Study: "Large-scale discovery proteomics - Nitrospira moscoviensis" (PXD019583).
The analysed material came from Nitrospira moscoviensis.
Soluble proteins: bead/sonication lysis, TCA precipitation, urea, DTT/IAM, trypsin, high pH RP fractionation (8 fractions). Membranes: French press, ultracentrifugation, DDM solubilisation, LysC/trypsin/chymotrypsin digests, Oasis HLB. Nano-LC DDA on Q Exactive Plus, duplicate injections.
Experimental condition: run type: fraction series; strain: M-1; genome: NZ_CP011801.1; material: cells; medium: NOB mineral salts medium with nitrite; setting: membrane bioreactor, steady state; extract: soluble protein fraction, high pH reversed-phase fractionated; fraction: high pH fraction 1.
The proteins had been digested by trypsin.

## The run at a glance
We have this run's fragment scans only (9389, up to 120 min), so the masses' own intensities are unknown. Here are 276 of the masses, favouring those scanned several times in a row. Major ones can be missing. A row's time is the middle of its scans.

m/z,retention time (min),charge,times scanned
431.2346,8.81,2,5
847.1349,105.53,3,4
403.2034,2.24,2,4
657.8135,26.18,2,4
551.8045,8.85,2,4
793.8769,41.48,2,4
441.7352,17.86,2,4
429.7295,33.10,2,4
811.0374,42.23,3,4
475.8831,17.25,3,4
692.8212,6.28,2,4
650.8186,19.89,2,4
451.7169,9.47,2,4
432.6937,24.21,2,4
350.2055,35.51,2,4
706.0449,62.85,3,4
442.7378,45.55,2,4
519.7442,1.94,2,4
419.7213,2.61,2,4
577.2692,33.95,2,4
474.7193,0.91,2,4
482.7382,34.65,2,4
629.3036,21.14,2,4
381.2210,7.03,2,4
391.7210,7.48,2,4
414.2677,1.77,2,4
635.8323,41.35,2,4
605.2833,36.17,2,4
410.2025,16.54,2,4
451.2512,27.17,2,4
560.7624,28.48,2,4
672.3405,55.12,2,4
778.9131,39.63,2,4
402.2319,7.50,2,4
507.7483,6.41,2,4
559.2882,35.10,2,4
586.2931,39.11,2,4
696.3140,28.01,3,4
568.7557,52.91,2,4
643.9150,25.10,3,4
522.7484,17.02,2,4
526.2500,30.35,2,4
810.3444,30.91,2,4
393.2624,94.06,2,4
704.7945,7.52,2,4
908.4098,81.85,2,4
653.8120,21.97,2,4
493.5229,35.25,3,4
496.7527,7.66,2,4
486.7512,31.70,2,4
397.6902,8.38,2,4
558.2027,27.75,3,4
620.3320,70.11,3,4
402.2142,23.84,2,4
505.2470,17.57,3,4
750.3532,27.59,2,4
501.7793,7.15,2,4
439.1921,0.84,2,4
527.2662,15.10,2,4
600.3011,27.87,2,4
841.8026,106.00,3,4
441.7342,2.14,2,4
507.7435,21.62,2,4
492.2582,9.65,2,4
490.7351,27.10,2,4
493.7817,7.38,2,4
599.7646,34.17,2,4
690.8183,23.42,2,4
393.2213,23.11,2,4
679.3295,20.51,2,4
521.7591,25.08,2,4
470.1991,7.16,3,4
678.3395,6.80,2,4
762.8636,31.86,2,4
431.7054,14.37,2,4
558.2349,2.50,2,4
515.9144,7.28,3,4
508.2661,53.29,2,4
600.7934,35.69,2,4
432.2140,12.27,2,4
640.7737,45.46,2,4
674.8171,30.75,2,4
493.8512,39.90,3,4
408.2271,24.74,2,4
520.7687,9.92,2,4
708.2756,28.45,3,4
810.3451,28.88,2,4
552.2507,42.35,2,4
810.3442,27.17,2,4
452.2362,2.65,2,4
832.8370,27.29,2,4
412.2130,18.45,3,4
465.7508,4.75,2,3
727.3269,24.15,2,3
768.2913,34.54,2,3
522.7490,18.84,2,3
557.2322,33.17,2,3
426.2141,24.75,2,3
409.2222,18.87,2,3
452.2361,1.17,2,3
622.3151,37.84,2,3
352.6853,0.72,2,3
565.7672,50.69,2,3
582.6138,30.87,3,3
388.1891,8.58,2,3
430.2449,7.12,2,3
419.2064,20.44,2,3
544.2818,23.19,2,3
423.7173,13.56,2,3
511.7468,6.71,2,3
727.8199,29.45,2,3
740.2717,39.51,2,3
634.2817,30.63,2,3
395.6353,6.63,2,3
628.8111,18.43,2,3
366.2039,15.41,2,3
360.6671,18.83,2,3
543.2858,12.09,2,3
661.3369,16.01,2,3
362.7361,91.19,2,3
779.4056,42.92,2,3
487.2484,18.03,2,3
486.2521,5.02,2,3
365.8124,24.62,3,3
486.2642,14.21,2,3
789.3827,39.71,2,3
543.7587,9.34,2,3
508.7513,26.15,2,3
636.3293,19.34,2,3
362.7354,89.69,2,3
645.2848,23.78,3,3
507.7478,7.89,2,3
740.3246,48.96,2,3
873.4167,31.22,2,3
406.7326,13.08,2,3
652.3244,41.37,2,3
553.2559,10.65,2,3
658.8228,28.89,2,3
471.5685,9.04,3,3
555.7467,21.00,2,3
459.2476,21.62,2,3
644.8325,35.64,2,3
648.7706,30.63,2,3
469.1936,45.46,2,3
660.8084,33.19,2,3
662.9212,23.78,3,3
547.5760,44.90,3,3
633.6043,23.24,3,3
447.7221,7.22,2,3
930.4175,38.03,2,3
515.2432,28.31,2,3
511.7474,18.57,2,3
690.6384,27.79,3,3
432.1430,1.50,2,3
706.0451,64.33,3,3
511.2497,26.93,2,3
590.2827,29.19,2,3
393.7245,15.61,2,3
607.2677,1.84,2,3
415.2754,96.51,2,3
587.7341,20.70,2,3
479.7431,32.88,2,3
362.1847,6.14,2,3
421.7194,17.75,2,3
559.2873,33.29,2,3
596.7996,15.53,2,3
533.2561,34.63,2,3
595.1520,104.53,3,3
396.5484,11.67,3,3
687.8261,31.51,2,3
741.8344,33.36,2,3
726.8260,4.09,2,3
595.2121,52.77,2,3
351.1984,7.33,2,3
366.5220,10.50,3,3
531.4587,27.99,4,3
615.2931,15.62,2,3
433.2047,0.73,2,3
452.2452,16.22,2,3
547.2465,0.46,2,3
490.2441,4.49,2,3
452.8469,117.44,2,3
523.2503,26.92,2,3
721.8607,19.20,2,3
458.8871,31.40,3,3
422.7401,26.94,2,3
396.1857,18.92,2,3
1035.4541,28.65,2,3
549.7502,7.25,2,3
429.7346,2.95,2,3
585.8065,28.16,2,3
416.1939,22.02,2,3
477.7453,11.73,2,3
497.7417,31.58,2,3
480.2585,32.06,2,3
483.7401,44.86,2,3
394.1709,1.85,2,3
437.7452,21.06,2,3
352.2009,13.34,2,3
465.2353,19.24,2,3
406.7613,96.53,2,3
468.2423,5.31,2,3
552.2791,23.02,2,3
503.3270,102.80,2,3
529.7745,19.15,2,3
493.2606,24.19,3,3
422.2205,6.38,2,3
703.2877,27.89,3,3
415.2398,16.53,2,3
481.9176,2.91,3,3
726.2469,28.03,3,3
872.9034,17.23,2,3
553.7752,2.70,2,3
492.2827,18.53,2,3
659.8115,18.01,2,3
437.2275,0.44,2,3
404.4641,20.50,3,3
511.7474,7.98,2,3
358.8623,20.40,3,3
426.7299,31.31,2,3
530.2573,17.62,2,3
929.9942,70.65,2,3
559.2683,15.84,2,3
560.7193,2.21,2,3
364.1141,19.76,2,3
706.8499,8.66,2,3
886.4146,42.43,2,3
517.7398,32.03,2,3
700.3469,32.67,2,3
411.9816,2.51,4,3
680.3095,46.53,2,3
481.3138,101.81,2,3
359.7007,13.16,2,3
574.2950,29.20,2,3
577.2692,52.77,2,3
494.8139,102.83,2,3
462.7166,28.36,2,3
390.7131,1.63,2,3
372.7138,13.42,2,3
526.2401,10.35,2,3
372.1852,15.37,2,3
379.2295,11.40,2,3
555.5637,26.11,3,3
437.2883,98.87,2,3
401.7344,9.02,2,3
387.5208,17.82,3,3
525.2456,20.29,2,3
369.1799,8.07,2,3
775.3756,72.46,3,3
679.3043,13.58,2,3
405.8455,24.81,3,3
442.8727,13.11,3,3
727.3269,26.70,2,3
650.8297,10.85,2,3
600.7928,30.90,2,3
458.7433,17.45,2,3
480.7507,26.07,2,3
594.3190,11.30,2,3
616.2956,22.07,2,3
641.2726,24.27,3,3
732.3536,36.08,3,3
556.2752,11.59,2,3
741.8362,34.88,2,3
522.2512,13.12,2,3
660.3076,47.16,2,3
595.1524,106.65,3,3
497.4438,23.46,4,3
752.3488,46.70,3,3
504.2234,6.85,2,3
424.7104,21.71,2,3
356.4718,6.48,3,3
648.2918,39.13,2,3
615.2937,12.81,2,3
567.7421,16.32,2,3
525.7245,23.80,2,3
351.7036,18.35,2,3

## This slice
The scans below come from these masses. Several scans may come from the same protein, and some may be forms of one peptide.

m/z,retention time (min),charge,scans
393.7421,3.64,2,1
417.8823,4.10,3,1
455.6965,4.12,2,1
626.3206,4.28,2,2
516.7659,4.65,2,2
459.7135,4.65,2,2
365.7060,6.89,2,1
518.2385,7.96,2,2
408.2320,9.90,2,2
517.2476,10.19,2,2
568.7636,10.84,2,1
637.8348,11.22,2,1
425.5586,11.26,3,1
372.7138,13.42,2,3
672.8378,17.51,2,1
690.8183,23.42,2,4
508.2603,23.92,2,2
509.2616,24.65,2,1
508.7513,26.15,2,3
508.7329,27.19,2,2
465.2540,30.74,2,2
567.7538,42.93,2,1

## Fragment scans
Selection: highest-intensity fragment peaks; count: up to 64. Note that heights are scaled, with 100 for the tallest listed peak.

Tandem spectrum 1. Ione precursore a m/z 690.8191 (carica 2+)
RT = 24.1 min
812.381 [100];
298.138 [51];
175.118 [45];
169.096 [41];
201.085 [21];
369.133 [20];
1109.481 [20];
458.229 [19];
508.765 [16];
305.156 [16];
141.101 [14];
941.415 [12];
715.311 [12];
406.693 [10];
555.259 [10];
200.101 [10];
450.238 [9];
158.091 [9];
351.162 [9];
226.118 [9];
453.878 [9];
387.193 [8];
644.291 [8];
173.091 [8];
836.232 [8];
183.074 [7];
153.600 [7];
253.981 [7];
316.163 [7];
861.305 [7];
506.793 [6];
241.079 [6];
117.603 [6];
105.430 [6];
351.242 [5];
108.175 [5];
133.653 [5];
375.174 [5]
Labelled peaks: {"AP-CO internal": 141.10, "y1-NH3": 158.09, "AP internal": 169.10, "a2": 173.09, "y1": 175.12, "b2-H2O": 183.07, "b2": 201.09, "PAG internal": 226.12, "PAE internal": 298.14, "b4-H2O": 351.16, "y3": 387.19, "y8(2+)": 406.69, "y4": 458.23, "y11(2+)": 555.26, "y6": 644.29, "y8": 812.38, "y9": 941.42}
Putative IDs:
  EAAPAEPAGEAPDR: 99%
From: Putative Tol-Pal system protein YbgF (Modular protein) (NITMOv2_3694, A0A0K2GGL8)

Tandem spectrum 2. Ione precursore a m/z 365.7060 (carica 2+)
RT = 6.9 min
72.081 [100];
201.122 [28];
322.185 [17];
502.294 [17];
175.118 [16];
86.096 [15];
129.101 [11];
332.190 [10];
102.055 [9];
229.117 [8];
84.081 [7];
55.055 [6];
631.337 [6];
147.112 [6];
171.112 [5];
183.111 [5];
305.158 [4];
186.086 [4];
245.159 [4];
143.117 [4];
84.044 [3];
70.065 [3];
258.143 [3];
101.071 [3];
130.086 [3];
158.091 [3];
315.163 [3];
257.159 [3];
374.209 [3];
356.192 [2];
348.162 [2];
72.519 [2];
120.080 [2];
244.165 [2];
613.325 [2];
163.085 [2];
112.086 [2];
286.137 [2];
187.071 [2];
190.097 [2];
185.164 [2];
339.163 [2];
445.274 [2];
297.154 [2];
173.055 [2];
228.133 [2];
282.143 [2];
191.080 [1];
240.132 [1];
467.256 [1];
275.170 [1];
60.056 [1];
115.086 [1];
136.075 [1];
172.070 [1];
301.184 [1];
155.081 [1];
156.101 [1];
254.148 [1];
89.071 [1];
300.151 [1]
Labelled peaks: {"Imm-V": 72.08, "Imm-E-H2O": 84.04, "Imm-K-NH3": 84.08, "Imm-L/I": 86.10, "Imm-Q": 101.07, "Imm-E": 102.06, "y1-H2O": 129.10, "y1-NH3": 130.09, "GL-CO internal": 143.12, "y1": 147.11, "GQ-CO internal": 158.09, "GL internal": 171.11, "GQ internal": 186.09, "EG internal": 187.07, "a2": 201.12, "GLG internal": 228.13, "b2": 229.12, "y2-H2O": 257.16, "a3": 258.14, "y2": 275.17, "EGL-H2O internal": 282.14, "b3": 286.14, "EGL internal": 300.15, "y3-NH3": 315.16, "y3": 332.19, "GLGQ internal": 356.19, "y4": 445.27, "y5": 502.29, "y6-H2O": 613.33, "y6": 631.34}
Putative IDs:
  VEGLGQK: 99%
From: Putative Tol-Pal system protein YbgF (Modular protein) (NITMOv2_3694, A0A0K2GGL8)

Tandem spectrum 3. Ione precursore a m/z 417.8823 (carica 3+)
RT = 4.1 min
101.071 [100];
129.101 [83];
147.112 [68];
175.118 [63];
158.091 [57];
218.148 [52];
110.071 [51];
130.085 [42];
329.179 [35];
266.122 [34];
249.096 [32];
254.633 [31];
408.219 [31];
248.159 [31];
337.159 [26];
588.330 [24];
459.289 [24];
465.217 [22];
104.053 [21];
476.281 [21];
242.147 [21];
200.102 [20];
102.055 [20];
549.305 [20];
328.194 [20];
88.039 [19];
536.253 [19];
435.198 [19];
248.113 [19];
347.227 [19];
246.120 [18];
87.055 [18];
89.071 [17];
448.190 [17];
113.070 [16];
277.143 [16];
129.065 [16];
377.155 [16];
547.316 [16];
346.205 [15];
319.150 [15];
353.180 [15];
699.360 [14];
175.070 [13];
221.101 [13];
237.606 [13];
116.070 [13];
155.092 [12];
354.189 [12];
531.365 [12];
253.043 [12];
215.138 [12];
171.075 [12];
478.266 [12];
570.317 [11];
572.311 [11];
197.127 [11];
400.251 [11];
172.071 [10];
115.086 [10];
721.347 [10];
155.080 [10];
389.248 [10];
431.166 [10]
Labelled peaks: {"Imm-Q": 101.07, "Imm-E": 102.06, "Imm-H": 110.07, "y1-H2O": 129.10, "y1-NH3": 130.09, "y1": 147.11, "b2": 200.10, "y2": 218.15, "b3-H2O": 319.15, "y3-H2O": 328.19, "y3-NH3": 329.18, "b3": 337.16, "y3": 346.21, "b4-NH3": 448.19, "y4": 459.29, "b4": 465.22, "b5": 536.25, "y5-H2O": 570.32, "y5": 588.33, "y6-NH3": 699.36}
Putative IDs:
  AQHQAQELQAK: 99%
From: Putative Tol-Pal system protein YbgF (Modular protein) (NITMOv2_3694, A0A0K2GGL8)

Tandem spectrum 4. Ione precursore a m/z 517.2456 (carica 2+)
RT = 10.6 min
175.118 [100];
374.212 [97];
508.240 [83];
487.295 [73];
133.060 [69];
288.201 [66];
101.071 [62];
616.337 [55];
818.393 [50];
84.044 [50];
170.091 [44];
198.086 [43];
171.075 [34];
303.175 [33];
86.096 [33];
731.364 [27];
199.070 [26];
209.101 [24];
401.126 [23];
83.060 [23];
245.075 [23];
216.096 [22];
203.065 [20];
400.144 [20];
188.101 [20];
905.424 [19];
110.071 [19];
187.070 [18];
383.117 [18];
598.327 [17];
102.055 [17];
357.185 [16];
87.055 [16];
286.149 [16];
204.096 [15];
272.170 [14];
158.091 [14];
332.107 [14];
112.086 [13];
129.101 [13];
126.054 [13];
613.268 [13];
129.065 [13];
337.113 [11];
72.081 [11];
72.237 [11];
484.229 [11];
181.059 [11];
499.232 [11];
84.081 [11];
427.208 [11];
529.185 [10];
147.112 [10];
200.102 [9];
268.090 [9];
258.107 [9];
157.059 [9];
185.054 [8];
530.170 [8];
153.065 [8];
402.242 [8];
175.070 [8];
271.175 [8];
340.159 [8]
Labelled peaks: {"Imm-E-H2O": 84.04, "Imm-L/I": 86.10, "a1": 101.07, "Imm-E": 102.06, "Imm-R-NH3": 112.09, "SS-H2O internal": 157.06, "y1-NH3": 158.09, "SS internal": 175.07, "y1": 175.12, "SD-H2O internal": 185.05, "a2": 188.10, "b2-H2O": 198.09, "b2-NH3": 199.07, "AQ internal": 200.10, "SD internal": 203.07, "b2": 216.10, "DE internal": 245.08, "y2-NH3": 286.15, "y2": 303.18, "SDE internal": 332.11, "y3-NH3": 357.19, "y3": 374.21, "b4-H2O": 400.14, "b4-NH3": 401.13, "y4": 487.30, "p-H2O(2+)": 508.24, "b5-H2O": 529.19, "b5-NH3": 530.17, "y5-H2O": 598.33, "y5": 616.34, "y6": 731.36, "y7": 818.39, "y8": 905.42}
Putative IDs:
  QSSDELAQR: 99%
From: Putative Tol-Pal system protein YbgF (Modular protein) (NITMOv2_3694, A0A0K2GGL8)

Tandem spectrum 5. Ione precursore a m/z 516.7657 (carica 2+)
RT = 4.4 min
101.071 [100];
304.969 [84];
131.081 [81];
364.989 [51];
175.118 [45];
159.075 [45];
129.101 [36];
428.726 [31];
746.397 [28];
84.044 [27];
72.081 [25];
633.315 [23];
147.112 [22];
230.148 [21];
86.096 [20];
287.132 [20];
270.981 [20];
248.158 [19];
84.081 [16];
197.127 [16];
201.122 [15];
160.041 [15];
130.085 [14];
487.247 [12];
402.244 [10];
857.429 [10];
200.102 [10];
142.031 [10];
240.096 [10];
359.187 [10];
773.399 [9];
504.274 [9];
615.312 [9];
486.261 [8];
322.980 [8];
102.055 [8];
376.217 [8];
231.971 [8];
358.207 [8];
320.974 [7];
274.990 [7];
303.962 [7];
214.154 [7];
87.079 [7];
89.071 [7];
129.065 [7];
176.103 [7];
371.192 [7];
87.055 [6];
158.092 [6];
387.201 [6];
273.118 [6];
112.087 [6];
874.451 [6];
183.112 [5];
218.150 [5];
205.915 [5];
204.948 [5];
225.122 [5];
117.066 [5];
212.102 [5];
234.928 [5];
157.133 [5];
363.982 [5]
Labelled peaks: {"Imm-E-H2O": 84.04, "Imm-K-NH3": 84.08, "Imm-L/I": 86.10, "Imm-Q": 101.07, "Imm-E": 102.06, "y1-H2O": 129.10, "y1-NH3": 130.09, "a2": 131.08, "y1": 147.11, "b2": 159.08, "y2-H2O": 230.15, "y2": 248.16, "b3": 287.13, "y3-H2O": 358.21, "y3-NH3": 359.19, "QLE internal": 371.19, "y3": 376.22, "y7-H2O(2+)": 428.73, "y4-H2O": 486.26, "y4-NH3": 487.25, "y4": 504.27, "y5": 633.32, "y6": 746.40, "y7-NH3": 857.43, "y7": 874.45}
Putative IDs:
  SAQLEQQTK: 99%
From: Putative Tol-Pal system protein YbgF (Modular protein) (NITMOv2_3694, A0A0K2GGL8)

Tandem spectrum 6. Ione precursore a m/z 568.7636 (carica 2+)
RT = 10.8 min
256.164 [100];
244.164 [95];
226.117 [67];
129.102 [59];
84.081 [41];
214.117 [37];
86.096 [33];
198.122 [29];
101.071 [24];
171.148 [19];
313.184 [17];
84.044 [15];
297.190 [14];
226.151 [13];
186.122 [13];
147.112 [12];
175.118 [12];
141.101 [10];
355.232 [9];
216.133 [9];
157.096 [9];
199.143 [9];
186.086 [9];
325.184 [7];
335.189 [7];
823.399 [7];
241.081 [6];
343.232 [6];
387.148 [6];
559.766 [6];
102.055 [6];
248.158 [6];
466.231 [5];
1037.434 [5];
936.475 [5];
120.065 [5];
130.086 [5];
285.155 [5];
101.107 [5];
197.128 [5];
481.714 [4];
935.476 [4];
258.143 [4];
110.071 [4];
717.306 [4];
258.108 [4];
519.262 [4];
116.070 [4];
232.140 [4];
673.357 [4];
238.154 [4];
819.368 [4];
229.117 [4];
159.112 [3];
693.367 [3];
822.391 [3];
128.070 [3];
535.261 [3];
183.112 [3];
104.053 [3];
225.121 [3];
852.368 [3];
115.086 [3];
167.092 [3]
Labelled peaks: {"Imm-E-H2O": 84.04, "Imm-K-NH3": 84.08, "Imm-Q": 101.07, "Imm-K": 101.11, "y1-H2O": 102.06, "Imm-M": 104.05, "y1": 120.07, "a2": 129.10, "b2": 157.10, "y2": 248.16, "b3": 285.16, "y3": 335.19, "y4": 466.23, "y8-H2O(2+)": 481.71, "p-H2O(2+)": 559.77, "y7": 852.37, "y9": 1037.43}
Putative IDs:
  VGQEEQMSKT: 80%
From: Putative Tol-Pal system protein YbgF (Modular protein) (NITMOv2_3694, A0A0K2GGL8), if the peptide is right

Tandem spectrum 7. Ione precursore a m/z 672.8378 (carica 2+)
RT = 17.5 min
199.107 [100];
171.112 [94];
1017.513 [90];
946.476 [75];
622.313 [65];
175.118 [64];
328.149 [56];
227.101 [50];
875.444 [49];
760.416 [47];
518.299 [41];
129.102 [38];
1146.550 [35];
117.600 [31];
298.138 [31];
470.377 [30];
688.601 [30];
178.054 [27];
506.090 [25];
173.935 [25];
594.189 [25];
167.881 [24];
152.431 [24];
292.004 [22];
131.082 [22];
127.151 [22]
Labelled peaks: {"a2": 171.11, "y1": 175.12, "b2": 199.11, "PE internal": 227.10, "PEA internal": 298.14, "b3": 328.15, "y4": 518.30, "y11(2+)": 622.31, "y6": 760.42, "y7": 875.44, "y8": 946.48, "y9": 1017.51, "y10": 1146.55}
Putative IDs:
  TPEAADIEQSKR: 99%
From: Putative Trehalose-phosphatase (NITMOv2_2495, A0A0K2GD95)

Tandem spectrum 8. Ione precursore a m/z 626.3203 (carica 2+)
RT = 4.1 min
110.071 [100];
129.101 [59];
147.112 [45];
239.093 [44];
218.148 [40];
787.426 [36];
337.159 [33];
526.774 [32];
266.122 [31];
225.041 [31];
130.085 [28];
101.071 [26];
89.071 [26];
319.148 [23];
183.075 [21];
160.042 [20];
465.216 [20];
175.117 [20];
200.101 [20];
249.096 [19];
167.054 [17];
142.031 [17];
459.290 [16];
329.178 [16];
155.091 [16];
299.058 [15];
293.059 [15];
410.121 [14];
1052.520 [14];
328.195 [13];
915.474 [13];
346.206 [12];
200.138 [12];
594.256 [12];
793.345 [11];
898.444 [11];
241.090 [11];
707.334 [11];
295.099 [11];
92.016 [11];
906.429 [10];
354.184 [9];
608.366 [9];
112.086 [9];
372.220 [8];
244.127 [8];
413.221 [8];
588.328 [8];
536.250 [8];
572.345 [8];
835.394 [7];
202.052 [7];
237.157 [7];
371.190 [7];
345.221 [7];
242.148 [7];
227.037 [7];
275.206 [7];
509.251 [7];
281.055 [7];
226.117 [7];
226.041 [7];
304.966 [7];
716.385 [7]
Same neutral mass as scan 3, at another charge and at about the same time. Shared peaks include scan 3's b3, b4, b5, y1, y2, y3, y4 and y5.
Labelled peaks: {"Imm-Q": 101.07, "Imm-H": 110.07, "y1-H2O": 129.10, "y1-NH3": 130.09, "y1": 147.11, "b2-NH3": 183.08, "b2": 200.10, "y2-H2O": 200.14, "y2": 218.15, "LQ internal": 242.15, "QH internal": 266.12, "b3-H2O": 319.15, "y3-H2O": 328.20, "y3-NH3": 329.18, "b3": 337.16, "y3": 346.21, "QEL internal": 371.19, "y4": 459.29, "b4": 465.22, "y9(2+)": 526.77, "b5": 536.25, "y5": 588.33, "y6": 716.39, "y7": 787.43, "b7": 793.35, "y8-NH3": 898.44, "b8": 906.43, "y8": 915.47}
Putative IDs:
  AQHQAQELQAK: 99%
From: Putative Tol-Pal system protein YbgF (Modular protein) (NITMOv2_3694, A0A0K2GGL8)

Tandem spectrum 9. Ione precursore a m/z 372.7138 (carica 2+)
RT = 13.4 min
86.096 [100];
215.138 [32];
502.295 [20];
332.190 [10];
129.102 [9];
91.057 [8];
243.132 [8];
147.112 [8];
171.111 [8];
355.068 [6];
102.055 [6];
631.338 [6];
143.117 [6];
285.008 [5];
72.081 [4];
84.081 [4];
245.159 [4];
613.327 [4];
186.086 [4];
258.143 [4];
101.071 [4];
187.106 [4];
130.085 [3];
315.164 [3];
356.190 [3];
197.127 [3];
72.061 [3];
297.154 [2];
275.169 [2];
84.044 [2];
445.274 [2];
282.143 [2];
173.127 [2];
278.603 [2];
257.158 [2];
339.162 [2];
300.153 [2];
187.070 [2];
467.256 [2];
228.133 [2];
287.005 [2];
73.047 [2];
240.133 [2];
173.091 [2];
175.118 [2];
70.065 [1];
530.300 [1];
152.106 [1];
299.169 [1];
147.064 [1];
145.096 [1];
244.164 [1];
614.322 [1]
Labelled peaks: {"Imm-E-H2O": 84.04, "Imm-K-NH3": 84.08, "Imm-L/I": 86.10, "Imm-Q": 101.07, "Imm-E": 102.06, "y1-H2O": 129.10, "y1-NH3": 130.09, "GL-CO internal": 143.12, "y1": 147.11, "GL internal": 171.11, "GQ internal": 186.09, "EG internal": 187.07, "a2": 215.14, "GLG internal": 228.13, "b2": 243.13, "y2-H2O": 257.16, "y2-NH3": 258.14, "y2": 275.17, "b3-H2O": 282.14, "LGQ internal": 299.17, "b3": 300.15, "y3-NH3": 315.16, "y3": 332.19, "GLGQ internal": 356.19, "y4": 445.27, "y5": 502.30, "y6-H2O": 613.33, "y6": 631.34}
Putative IDs:
  LEGLGQK: 99%
From: Putative Tol-Pal system protein YbgF (Modular protein) (NITMOv2_3694, A0A0K2GGL8)

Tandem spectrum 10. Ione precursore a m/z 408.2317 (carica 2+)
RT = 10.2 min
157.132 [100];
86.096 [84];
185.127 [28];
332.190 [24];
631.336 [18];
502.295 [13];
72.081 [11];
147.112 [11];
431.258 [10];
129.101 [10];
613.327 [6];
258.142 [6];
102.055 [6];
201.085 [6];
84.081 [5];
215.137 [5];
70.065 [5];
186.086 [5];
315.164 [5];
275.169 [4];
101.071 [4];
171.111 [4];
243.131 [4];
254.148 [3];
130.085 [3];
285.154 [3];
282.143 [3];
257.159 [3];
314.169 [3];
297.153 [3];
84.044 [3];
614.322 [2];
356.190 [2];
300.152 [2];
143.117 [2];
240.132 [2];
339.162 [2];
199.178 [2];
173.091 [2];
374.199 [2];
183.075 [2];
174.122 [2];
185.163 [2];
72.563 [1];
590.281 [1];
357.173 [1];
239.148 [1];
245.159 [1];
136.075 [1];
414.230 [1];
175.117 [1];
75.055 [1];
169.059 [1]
Labelled peaks: {"Imm-V": 72.08, "Imm-E-H2O": 84.04, "Imm-K-NH3": 84.08, "Imm-L/I": 86.10, "Imm-Q": 101.07, "Imm-E": 102.06, "y1-H2O": 129.10, "y1-NH3": 130.09, "AV-CO internal": 143.12, "y1": 147.11, "a2": 157.13, "AV internal": 171.11, "EA-CO internal": 173.09, "EA-H2O internal": 183.08, "b2": 185.13, "GQ internal": 186.09, "EA internal": 201.09, "LE-CO internal": 215.14, "LE internal": 243.13, "y2-H2O": 257.16, "y2-NH3": 258.14, "y2": 275.17, "EAV-H2O internal": 282.14, "VGQ internal": 285.15, "EAV internal": 300.15, "b3": 314.17, "y3-NH3": 315.16, "y3": 332.19, "AVGQ internal": 356.19, "EAVG internal": 357.17, "y4-NH3": 414.23, "y4": 431.26, "y5": 502.30, "y6-H2O": 613.33, "y6": 631.34}
Putative IDs:
  ALEAVGQK: 99%
From: Putative Tol-Pal system protein YbgF (Modular protein) (NITMOv2_3694, A0A0K2GGL8)

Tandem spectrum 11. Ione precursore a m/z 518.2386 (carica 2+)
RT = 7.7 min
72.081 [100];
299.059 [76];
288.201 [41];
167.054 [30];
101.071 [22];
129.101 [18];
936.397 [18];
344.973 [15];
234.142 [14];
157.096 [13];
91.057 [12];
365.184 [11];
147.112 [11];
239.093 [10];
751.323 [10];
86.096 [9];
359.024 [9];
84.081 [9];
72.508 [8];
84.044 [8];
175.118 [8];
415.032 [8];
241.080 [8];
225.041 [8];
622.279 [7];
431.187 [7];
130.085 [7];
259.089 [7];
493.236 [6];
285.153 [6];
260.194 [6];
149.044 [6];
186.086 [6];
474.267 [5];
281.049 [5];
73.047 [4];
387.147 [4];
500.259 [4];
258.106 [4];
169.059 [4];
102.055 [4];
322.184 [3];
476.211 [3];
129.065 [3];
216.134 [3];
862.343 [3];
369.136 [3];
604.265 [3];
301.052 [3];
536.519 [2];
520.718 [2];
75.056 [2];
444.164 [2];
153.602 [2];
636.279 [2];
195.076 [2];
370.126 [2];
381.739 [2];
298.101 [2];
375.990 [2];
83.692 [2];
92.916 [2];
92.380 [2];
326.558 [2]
Labelled peaks: {"Imm-V": 72.08, "Imm-E-H2O": 84.04, "Imm-K-NH3": 84.08, "Imm-Q": 101.07, "Imm-E": 102.06, "a2": 129.10, "y1-NH3": 130.09, "y1": 147.11, "b2": 157.10, "y2-H2O": 216.13, "y2": 234.14, "b3": 285.15, "y3": 365.18, "QEE-H2O internal": 369.14, "QEE internal": 387.15, "y7-H2O(2+)": 431.19, "y4-NH3": 476.21, "y4": 493.24, "y5-H2O": 604.27, "y5": 622.28, "y6": 751.32, "y7-NH3": 862.34, "y8": 936.40}
Putative IDs:
  VGQEEQMSK: 99%
From: Putative Tol-Pal system protein YbgF (Modular protein) (NITMOv2_3694, A0A0K2GGL8)

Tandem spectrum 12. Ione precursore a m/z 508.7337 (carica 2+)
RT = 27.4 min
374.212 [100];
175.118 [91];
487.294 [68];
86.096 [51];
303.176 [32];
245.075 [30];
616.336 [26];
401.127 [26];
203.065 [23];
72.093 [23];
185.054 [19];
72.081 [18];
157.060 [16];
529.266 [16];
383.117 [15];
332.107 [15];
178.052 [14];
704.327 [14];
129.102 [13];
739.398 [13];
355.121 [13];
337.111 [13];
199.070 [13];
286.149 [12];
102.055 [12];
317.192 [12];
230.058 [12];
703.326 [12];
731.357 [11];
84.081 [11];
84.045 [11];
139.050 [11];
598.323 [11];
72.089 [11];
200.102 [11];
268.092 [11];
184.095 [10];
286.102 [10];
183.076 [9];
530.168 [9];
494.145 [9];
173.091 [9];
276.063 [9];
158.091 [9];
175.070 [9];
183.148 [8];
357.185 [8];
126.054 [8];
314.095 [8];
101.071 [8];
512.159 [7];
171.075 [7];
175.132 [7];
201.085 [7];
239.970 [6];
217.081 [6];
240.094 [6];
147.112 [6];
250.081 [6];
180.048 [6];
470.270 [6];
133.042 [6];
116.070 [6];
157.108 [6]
Relative to scan 4, the neutral mass is about 17.02 Da lighter. The peaks in common include scan 4's y1, y2, y3, y4, y5 and y6. Moved by the same mass: scan 4's b2 to 199.07.
Labelled peaks: {"a1": 84.05, "Imm-L/I": 86.10, "Imm-Q": 101.07, "Imm-E": 102.06, "SS-H2O internal": 157.06, "y1-H2O": 157.11, "y1-NH3": 158.09, "a2": 171.08, "SS internal": 175.07, "y1": 175.12, "SD-H2O internal": 185.05, "b2": 199.07, "AQ internal": 200.10, "SD internal": 203.07, "DE-CO internal": 217.08, "DE internal": 245.08, "b3-H2O": 268.09, "b3": 286.10, "y2-NH3": 286.15, "y2": 303.18, "SDE-H2O internal": 314.10, "SDE internal": 332.11, "y3-NH3": 357.19, "y3": 374.21, "b4-H2O": 383.12, "b4": 401.13, "y4-NH3": 470.27, "y4": 487.29, "b5-H2O": 512.16, "b5": 530.17, "y5-H2O": 598.32, "y5": 616.34, "y6": 731.36}
Putative IDs:
  [-17.0265]-QSSDELAQR: 99%
From: Putative Tol-Pal system protein YbgF (Modular protein) (NITMOv2_3694, A0A0K2GGL8)

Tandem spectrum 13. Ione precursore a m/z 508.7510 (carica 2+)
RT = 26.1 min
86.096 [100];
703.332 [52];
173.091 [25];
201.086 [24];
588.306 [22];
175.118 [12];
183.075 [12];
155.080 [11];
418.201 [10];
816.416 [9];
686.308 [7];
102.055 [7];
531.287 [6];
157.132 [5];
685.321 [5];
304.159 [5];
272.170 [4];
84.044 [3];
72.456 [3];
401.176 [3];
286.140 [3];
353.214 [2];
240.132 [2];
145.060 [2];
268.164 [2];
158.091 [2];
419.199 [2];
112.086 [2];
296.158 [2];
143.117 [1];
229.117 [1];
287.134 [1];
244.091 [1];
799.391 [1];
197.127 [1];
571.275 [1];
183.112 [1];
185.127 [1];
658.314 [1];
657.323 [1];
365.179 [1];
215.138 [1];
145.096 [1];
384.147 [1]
Labelled peaks: {"Imm-E-H2O": 84.04, "Imm-L/I": 86.10, "a1": 102.06, "Imm-R-NH3": 112.09, "AL-CO internal": 157.13, "y1-NH3": 158.09, "a2": 173.09, "y1": 175.12, "b2-H2O": 183.08, "AL internal": 185.13, "b2": 201.09, "LN[+0.9840] internal": 229.12, "NE internal": 244.09, "y5-NH3(2+)": 286.14, "y2-NH3": 287.13, "b3-H2O": 296.16, "y2": 304.16, "y3-NH3": 401.18, "y3": 418.20, "y4": 531.29, "y5-NH3": 571.28, "y5": 588.31, "y6-H2O": 685.32, "y6-NH3": 686.31, "y6": 703.33, "y7-NH3": 799.39, "y7": 816.42}
Putative IDs:
  EALN[+0.9840]GLNER: 99%
From: Putative Tol-Pal system protein YbgF (Modular protein) (NITMOv2_3694, A0A0K2GGL8)

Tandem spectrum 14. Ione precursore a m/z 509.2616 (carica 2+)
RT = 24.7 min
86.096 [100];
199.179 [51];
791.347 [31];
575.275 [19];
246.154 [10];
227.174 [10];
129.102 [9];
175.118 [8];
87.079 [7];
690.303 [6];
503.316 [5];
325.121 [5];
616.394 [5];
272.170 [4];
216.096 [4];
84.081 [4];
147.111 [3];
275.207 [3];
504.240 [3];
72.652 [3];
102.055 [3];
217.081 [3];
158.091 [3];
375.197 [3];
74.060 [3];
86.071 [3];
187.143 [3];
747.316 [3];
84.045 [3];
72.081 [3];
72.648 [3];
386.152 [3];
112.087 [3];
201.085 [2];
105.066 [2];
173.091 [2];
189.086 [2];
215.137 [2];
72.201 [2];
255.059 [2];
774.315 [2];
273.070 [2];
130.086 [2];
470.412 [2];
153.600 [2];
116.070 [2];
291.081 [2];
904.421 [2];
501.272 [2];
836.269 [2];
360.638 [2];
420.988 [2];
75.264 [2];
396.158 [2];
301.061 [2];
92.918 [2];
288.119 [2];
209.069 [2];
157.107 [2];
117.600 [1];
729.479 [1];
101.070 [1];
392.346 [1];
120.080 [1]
Labelled peaks: {"Imm-T": 74.06, "Imm-E-H2O": 84.05, "Imm-L/I": 86.10, "Imm-E": 102.06, "Imm-R-NH3": 112.09, "y1-H2O": 157.11, "y1-NH3": 158.09, "AE-CO internal": 173.09, "y1": 175.12, "IT-CO internal": 187.14, "TD-CO internal": 189.09, "a2": 199.18, "AE internal": 201.09, "IT internal": 215.14, "TD internal": 217.08, "b2": 227.17, "y2": 246.15, "TDA internal": 288.12, "y3": 375.20, "y4": 504.24, "y5": 575.28, "y6": 690.30, "y7-NH3": 774.32, "y7": 791.35}
Putative IDs:
  LITDAEEAR: 99%
From: Dihydrolipoyl dehydrogenase (lpd, A0A0K2GHL2)

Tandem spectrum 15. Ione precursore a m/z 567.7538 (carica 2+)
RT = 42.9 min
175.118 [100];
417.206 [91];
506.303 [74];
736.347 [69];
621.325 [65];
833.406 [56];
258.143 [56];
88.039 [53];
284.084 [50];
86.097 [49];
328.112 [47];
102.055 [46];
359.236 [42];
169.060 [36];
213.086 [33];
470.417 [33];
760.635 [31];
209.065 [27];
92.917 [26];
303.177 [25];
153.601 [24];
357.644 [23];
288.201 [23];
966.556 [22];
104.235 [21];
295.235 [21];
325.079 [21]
Labelled peaks: {"Imm-L/I": 86.10, "Imm-D": 88.04, "a1": 102.06, "b2-H2O": 169.06, "y1": 175.12, "DP internal": 213.09, "b3-H2O": 284.08, "y2": 288.20, "DPD internal": 328.11, "y3": 359.24, "y7(2+)": 417.21, "y4": 506.30, "y5": 621.33, "y6": 736.35, "y7": 833.41}
Putative IDs:
  EGDPDDFAIR: 99%
From: Putative ABC transporter, permease component, Macrolide export permease protein (macC, A0A0K2G8X1)

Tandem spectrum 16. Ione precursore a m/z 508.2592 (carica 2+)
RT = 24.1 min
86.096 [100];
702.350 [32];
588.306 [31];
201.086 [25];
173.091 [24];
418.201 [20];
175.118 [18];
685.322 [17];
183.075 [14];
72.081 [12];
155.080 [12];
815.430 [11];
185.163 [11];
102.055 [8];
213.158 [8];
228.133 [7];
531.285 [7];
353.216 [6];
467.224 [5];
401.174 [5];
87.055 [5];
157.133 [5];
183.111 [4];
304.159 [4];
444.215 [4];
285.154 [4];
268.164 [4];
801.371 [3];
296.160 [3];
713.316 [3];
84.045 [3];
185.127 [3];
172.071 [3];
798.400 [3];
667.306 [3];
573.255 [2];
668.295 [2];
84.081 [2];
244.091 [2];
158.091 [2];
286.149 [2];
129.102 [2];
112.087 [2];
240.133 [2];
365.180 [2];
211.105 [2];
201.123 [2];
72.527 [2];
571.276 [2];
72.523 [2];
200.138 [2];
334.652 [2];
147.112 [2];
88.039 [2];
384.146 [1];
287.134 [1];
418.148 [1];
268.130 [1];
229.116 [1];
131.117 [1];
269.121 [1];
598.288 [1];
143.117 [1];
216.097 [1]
Against scan 13, this peptide measures about 0.98 Da lighter. The peaks in common include scan 13's b2, y1, y2, y3, y4 and y5. Moved by the same mass: scan 13's y6 to 702.35, y7 to 815.43.
Labelled peaks: {"Imm-E-H2O": 84.05, "Imm-L/I": 86.10, "Imm-N": 87.06, "a1": 102.06, "Imm-R-NH3": 112.09, "AL-CO internal": 157.13, "y1-NH3": 158.09, "NG internal": 172.07, "a2": 173.09, "y1": 175.12, "b2-H2O": 183.08, "AL internal": 185.13, "LN-CO internal": 200.14, "b2": 201.09, "NE-CO internal": 216.10, "LN internal": 228.13, "NE internal": 244.09, "LNG internal": 285.15, "y2-H2O": 286.15, "y2-NH3": 287.13, "b3-H2O": 296.16, "y2": 304.16, "y3-NH3": 401.17, "y3": 418.20, "b5-H2O": 467.22, "y4": 531.29, "y5-NH3": 571.28, "y5": 588.31, "y6-NH3": 685.32, "y6": 702.35, "y7-NH3": 798.40, "y7": 815.43}
Putative IDs:
  EALNGLNER: 99%
From: Putative Tol-Pal system protein YbgF (Modular protein) (NITMOv2_3694, A0A0K2GGL8)

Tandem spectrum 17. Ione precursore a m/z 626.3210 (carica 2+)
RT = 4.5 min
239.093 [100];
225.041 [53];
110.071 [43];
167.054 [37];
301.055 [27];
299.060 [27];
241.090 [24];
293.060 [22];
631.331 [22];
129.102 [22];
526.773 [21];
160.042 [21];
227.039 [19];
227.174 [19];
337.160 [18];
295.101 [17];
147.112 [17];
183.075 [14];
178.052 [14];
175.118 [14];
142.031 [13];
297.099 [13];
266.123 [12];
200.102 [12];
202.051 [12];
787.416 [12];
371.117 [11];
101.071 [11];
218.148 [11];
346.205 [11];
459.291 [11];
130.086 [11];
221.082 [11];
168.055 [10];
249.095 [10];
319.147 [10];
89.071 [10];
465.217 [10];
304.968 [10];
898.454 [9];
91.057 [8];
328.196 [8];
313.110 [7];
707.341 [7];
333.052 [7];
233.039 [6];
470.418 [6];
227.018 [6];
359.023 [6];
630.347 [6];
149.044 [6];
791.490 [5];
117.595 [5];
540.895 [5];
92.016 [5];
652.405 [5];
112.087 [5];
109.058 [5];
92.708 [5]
Same precursor as scan 8 and at about the same time. The peaks in common include scan 8's b3, b4, y1, y2, y3, y4, y7 and y9(2+).
Labelled peaks: {"Imm-Q": 101.07, "Imm-H": 110.07, "y1-H2O": 129.10, "y1-NH3": 130.09, "y1": 147.11, "b2-NH3": 183.08, "b2": 200.10, "y2": 218.15, "b3-H2O": 319.15, "y3-H2O": 328.20, "b3": 337.16, "y3": 346.21, "y4": 459.29, "b4": 465.22, "y9(2+)": 526.77, "y7": 787.42, "y8-NH3": 898.45}
Putative IDs:
  AQHQAQELQAK: 99%
From: Putative Tol-Pal system protein YbgF (Modular protein) (NITMOv2_3694, A0A0K2GGL8)

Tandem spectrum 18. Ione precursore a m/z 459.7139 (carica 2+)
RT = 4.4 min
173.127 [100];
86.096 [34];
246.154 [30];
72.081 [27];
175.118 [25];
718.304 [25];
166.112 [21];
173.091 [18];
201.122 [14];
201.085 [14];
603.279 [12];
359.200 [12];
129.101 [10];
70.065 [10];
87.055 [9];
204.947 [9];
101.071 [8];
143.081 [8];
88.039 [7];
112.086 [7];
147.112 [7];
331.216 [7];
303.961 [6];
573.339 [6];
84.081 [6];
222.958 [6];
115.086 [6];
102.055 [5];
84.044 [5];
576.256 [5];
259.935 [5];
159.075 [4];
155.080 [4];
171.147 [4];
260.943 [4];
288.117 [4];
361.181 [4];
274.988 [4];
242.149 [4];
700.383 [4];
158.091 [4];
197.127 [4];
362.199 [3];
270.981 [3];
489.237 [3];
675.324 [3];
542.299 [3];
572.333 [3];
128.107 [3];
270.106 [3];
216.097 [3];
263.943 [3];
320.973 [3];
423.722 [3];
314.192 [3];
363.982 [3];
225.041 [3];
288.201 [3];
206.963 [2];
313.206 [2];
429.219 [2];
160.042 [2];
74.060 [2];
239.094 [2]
Labelled peaks: {"Imm-Q-NH3": 84.04, "Imm-L/I": 86.10, "Imm-N": 87.06, "Imm-D": 88.04, "Imm-Q": 101.07, "Imm-R-NH3": 112.09, "y1-NH3": 158.09, "a2": 173.13, "y1": 175.12, "b2": 201.12, "y2": 246.15, "y3": 361.18, "y4": 489.24, "y5": 603.28, "y6": 718.30}
Putative IDs:
  SLDNQDAR: 99%
From: Putative Tol-Pal system protein YbgF (Modular protein) (NITMOv2_3694, A0A0K2GGL8)

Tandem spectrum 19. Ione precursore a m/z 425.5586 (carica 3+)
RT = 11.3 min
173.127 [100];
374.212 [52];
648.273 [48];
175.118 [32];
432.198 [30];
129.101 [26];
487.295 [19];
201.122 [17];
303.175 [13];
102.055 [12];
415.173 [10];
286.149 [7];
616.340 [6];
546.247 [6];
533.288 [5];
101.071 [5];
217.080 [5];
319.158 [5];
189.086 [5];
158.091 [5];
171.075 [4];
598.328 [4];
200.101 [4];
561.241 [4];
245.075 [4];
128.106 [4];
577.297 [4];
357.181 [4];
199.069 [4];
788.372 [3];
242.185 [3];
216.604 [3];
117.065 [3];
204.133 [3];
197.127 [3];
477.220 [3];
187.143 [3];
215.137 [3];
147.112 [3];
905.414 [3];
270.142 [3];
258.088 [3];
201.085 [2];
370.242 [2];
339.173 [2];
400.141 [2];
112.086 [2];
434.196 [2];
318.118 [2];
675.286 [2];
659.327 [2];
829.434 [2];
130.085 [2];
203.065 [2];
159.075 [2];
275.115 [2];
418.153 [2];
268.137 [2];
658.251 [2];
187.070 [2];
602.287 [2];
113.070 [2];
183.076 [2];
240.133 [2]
Relative to scan 4, the neutral mass is about 241.18 Da heavier. Recurring here: scan 4's y1, y2, y3, y4 and y5.
Labelled peaks: {"Imm-Q": 101.07, "Imm-E": 102.06, "Imm-R-NH3": 112.09, "y1-NH3": 158.09, "y1": 175.12, "b2": 242.19, "y2-NH3": 286.15, "y2": 303.18, "y3-NH3": 357.18, "b3": 370.24, "y3": 374.21, "QSSD internal": 418.15, "y4": 487.30, "y5-H2O": 598.33, "y5": 616.34, "b6": 659.33, "b7": 788.37}
Putative IDs:
  IKQSSDELAQR: 99%
From: Putative Tol-Pal system protein YbgF (Modular protein) (NITMOv2_3694, A0A0K2GGL8)

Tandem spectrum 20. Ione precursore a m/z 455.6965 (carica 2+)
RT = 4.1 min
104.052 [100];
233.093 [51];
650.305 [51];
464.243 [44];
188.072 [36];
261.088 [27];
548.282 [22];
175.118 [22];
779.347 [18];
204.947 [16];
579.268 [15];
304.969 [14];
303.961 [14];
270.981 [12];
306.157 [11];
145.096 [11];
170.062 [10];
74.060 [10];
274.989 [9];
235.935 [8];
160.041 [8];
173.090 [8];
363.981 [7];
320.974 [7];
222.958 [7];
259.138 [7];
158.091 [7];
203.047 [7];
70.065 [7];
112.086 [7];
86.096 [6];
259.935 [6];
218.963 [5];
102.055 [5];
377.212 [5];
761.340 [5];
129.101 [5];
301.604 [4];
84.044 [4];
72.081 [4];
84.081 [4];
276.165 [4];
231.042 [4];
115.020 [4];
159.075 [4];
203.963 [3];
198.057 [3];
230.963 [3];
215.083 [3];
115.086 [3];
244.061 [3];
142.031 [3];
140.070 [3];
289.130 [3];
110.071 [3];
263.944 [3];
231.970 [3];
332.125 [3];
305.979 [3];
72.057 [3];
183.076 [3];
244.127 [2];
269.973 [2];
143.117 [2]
Labelled peaks: {"Imm-T": 74.06, "Imm-E-H2O": 84.04, "Imm-E": 102.06, "Imm-M": 104.05, "Imm-R-NH3": 112.09, "y1-NH3": 158.09, "y1": 175.12, "a2": 233.09, "y2-NH3": 259.14, "b2": 261.09, "y2": 276.17, "b3": 332.13, "y3": 377.21, "y4": 464.24, "y5": 579.27, "y6": 650.31, "y7-H2O": 761.34, "y7": 779.35}
Putative IDs:
  MEADSTTR: 99%
From: Putative Tol-Pal system protein YbgF (Modular protein) (NITMOv2_3694, A0A0K2GGL8)

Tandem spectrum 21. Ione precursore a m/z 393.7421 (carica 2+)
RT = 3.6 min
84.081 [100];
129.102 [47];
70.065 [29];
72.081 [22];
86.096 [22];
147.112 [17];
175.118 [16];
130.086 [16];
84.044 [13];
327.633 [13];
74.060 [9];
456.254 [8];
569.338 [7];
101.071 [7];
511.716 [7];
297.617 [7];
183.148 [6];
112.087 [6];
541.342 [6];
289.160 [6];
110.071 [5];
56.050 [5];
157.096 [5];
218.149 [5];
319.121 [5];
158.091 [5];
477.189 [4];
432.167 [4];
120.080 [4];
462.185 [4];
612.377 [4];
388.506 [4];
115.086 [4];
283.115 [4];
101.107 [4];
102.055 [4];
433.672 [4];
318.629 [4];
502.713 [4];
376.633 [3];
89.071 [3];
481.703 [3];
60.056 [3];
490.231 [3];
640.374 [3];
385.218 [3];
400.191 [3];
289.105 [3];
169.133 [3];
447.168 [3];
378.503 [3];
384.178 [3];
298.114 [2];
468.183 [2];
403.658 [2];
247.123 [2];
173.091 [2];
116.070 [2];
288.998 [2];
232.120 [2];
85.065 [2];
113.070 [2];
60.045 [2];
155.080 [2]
Labelled peaks: {"Imm-V": 72.08, "Imm-E-H2O": 84.04, "Imm-K-NH3": 84.08, "Imm-L/I": 86.10, "Imm-K": 101.11, "Imm-E": 102.06, "Imm-R-NH3": 112.09, "y1-H2O": 129.10, "y1-NH3": 130.09, "y1": 147.11, "y2": 218.15, "b3": 385.22, "b4": 456.25, "a5": 541.34, "b5": 569.34, "a6": 612.38, "b6": 640.37}
Putative IDs:
  RVEALAK: 55%
From: Putative Tol-Pal system protein YbgF (Modular protein) (NITMOv2_3694, A0A0K2GGL8), if the peptide is right

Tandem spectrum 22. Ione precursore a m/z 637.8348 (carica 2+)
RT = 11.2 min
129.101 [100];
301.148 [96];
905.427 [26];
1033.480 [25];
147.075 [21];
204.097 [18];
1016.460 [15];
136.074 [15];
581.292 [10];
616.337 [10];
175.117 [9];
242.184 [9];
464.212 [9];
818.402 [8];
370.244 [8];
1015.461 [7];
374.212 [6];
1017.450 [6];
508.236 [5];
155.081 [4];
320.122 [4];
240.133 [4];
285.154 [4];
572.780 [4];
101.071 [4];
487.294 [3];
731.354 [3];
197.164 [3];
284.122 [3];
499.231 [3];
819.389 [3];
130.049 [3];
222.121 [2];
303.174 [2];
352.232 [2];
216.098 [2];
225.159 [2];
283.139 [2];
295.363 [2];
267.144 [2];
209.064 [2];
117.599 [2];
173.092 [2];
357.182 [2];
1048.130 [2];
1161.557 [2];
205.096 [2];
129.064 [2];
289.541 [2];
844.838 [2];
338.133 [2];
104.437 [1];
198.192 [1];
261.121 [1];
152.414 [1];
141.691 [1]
Same neutral mass as scan 19, at another charge and at about the same time. Recurring here: that scan's b2, b3, y1, y2, y3, y4 and y5.
Labelled peaks: {"Imm-Q": 101.07, "y1": 175.12, "b2-NH3": 225.16, "b2": 242.18, "y2": 303.17, "b3-H2O": 352.23, "y3-NH3": 357.18, "b3": 370.24, "y3": 374.21, "y4": 487.29, "y9-H2O(2+)": 508.24, "y10-NH3(2+)": 572.78, "y10(2+)": 581.29, "y5": 616.34, "y6": 731.35, "y7": 818.40, "y8": 905.43, "y9-H2O": 1015.46, "y9-NH3": 1016.46, "y9": 1033.48}
Putative IDs:
  IKQSSDELAQR: 99%
From: Putative Tol-Pal system protein YbgF (Modular protein) (NITMOv2_3694, A0A0K2GGL8)

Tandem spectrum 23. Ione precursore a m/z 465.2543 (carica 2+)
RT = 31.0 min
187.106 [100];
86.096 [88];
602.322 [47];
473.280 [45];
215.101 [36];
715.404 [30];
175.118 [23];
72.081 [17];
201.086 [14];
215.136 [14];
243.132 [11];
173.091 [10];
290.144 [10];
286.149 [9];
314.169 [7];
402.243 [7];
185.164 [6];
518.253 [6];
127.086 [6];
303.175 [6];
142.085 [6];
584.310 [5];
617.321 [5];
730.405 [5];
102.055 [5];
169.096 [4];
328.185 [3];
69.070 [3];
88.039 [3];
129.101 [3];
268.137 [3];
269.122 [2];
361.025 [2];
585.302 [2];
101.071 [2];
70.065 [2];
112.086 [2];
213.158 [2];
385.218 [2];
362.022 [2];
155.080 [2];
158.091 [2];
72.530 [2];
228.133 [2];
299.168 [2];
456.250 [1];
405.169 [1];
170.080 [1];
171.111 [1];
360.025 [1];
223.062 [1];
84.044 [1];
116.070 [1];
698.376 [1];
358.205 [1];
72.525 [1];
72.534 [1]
Labelled peaks: {"Imm-V": 72.08, "Imm-E-H2O": 84.04, "Imm-L/I": 86.10, "a1": 88.04, "Imm-Q": 101.07, "Imm-E": 102.06, "Imm-R-NH3": 112.09, "y1-NH3": 158.09, "AV internal": 171.11, "y1": 175.12, "VI-CO internal": 185.16, "a2": 187.11, "VI internal": 213.16, "b2": 215.10, "IE-CO internal": 215.14, "VQ internal": 228.13, "IE internal": 243.13, "y2-NH3": 286.15, "AVQ internal": 299.17, "y2": 303.18, "b3": 328.19, "y6(2+)": 358.21, "y3-NH3": 385.22, "y3": 402.24, "p-H2O(2+)": 456.25, "y4": 473.28, "y5-H2O": 584.31, "y5": 602.32, "y6-NH3": 698.38, "y6": 715.40}
Putative IDs:
  DVIEAVQR: 99%
From: Putative Tol-Pal system protein YbgF (Modular protein) (NITMOv2_3694, A0A0K2GGL8)
Another precursor seems to contribute: AELVIDDR (2+), giving b2 201.09, y2 290.14, b3 314.17, y3 405.17, y4 518.25, y5 617.32, y6 730.41

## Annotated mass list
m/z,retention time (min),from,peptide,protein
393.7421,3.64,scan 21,RVEALAK (uncertain),"Putative Tol-Pal system protein YbgF (Modular protein) (A0A0K2GGL8), if the peptide is right"
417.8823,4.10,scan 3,AQHQAQELQAK,Putative Tol-Pal system protein YbgF (Modular protein) (A0A0K2GGL8)
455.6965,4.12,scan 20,MEADSTTR,Putative Tol-Pal system protein YbgF (Modular protein) (A0A0K2GGL8)
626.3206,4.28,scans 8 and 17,AQHQAQELQAK,Putative Tol-Pal system protein YbgF (Modular protein) (A0A0K2GGL8)
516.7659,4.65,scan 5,SAQLEQQTK,Putative Tol-Pal system protein YbgF (Modular protein) (A0A0K2GGL8)
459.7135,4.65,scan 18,SLDNQDAR,Putative Tol-Pal system protein YbgF (Modular protein) (A0A0K2GGL8)
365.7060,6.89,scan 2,VEGLGQK,Putative Tol-Pal system protein YbgF (Modular protein) (A0A0K2GGL8)
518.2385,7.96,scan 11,VGQEEQMSK,Putative Tol-Pal system protein YbgF (Modular protein) (A0A0K2GGL8)
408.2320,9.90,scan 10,ALEAVGQK,Putative Tol-Pal system protein YbgF (Modular protein) (A0A0K2GGL8)
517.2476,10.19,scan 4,QSSDELAQR,Putative Tol-Pal system protein YbgF (Modular protein) (A0A0K2GGL8)
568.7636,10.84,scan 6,VGQEEQMSKT (uncertain),"Putative Tol-Pal system protein YbgF (Modular protein) (A0A0K2GGL8), if the peptide is right"
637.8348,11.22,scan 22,IKQSSDELAQR,Putative Tol-Pal system protein YbgF (Modular protein) (A0A0K2GGL8)
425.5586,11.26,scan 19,IKQSSDELAQR,Putative Tol-Pal system protein YbgF (Modular protein) (A0A0K2GGL8)
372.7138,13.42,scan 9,LEGLGQK,Putative Tol-Pal system protein YbgF (Modular protein) (A0A0K2GGL8)
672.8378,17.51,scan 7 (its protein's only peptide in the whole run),TPEAADIEQSKR,Putative Trehalose-phosphatase (A0A0K2GD95) (rests on one peptide)
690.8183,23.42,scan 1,EAAPAEPAGEAPDR,Putative Tol-Pal system protein YbgF (Modular protein) (A0A0K2GGL8)
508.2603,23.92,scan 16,EALNGLNER,Putative Tol-Pal system protein YbgF (Modular protein) (A0A0K2GGL8)
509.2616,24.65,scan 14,LITDAEEAR,lpd
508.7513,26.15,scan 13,EALN[+0.9840]GLNER,Putative Tol-Pal system protein YbgF (Modular protein) (A0A0K2GGL8)
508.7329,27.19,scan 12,[-17.0265]-QSSDELAQR,Putative Tol-Pal system protein YbgF (Modular protein) (A0A0K2GGL8)
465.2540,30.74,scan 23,DVIEAVQR,Putative Tol-Pal system protein YbgF (Modular protein) (A0A0K2GGL8)
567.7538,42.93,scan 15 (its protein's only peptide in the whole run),EGDPDDFAIR,macC (rests on one peptide)

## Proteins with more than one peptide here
- Scans 1, 2, 3, 4, 5, 8, 9, 10, 11, 12, 13, 16, 17, 18, 19, 20, 22 and 23: 13 peptides of Putative Tol-Pal system protein YbgF (Modular protein) (NITMOv2_3694, A0A0K2GGL8). These scans cover residues 53-63, 89-99, 107-115, 124-131, 138-145, 167-174, 220-237, 267-274, 286-292, 304-310 and 393-406 of its 529 residues. Scans 6 and 21 may belong here too.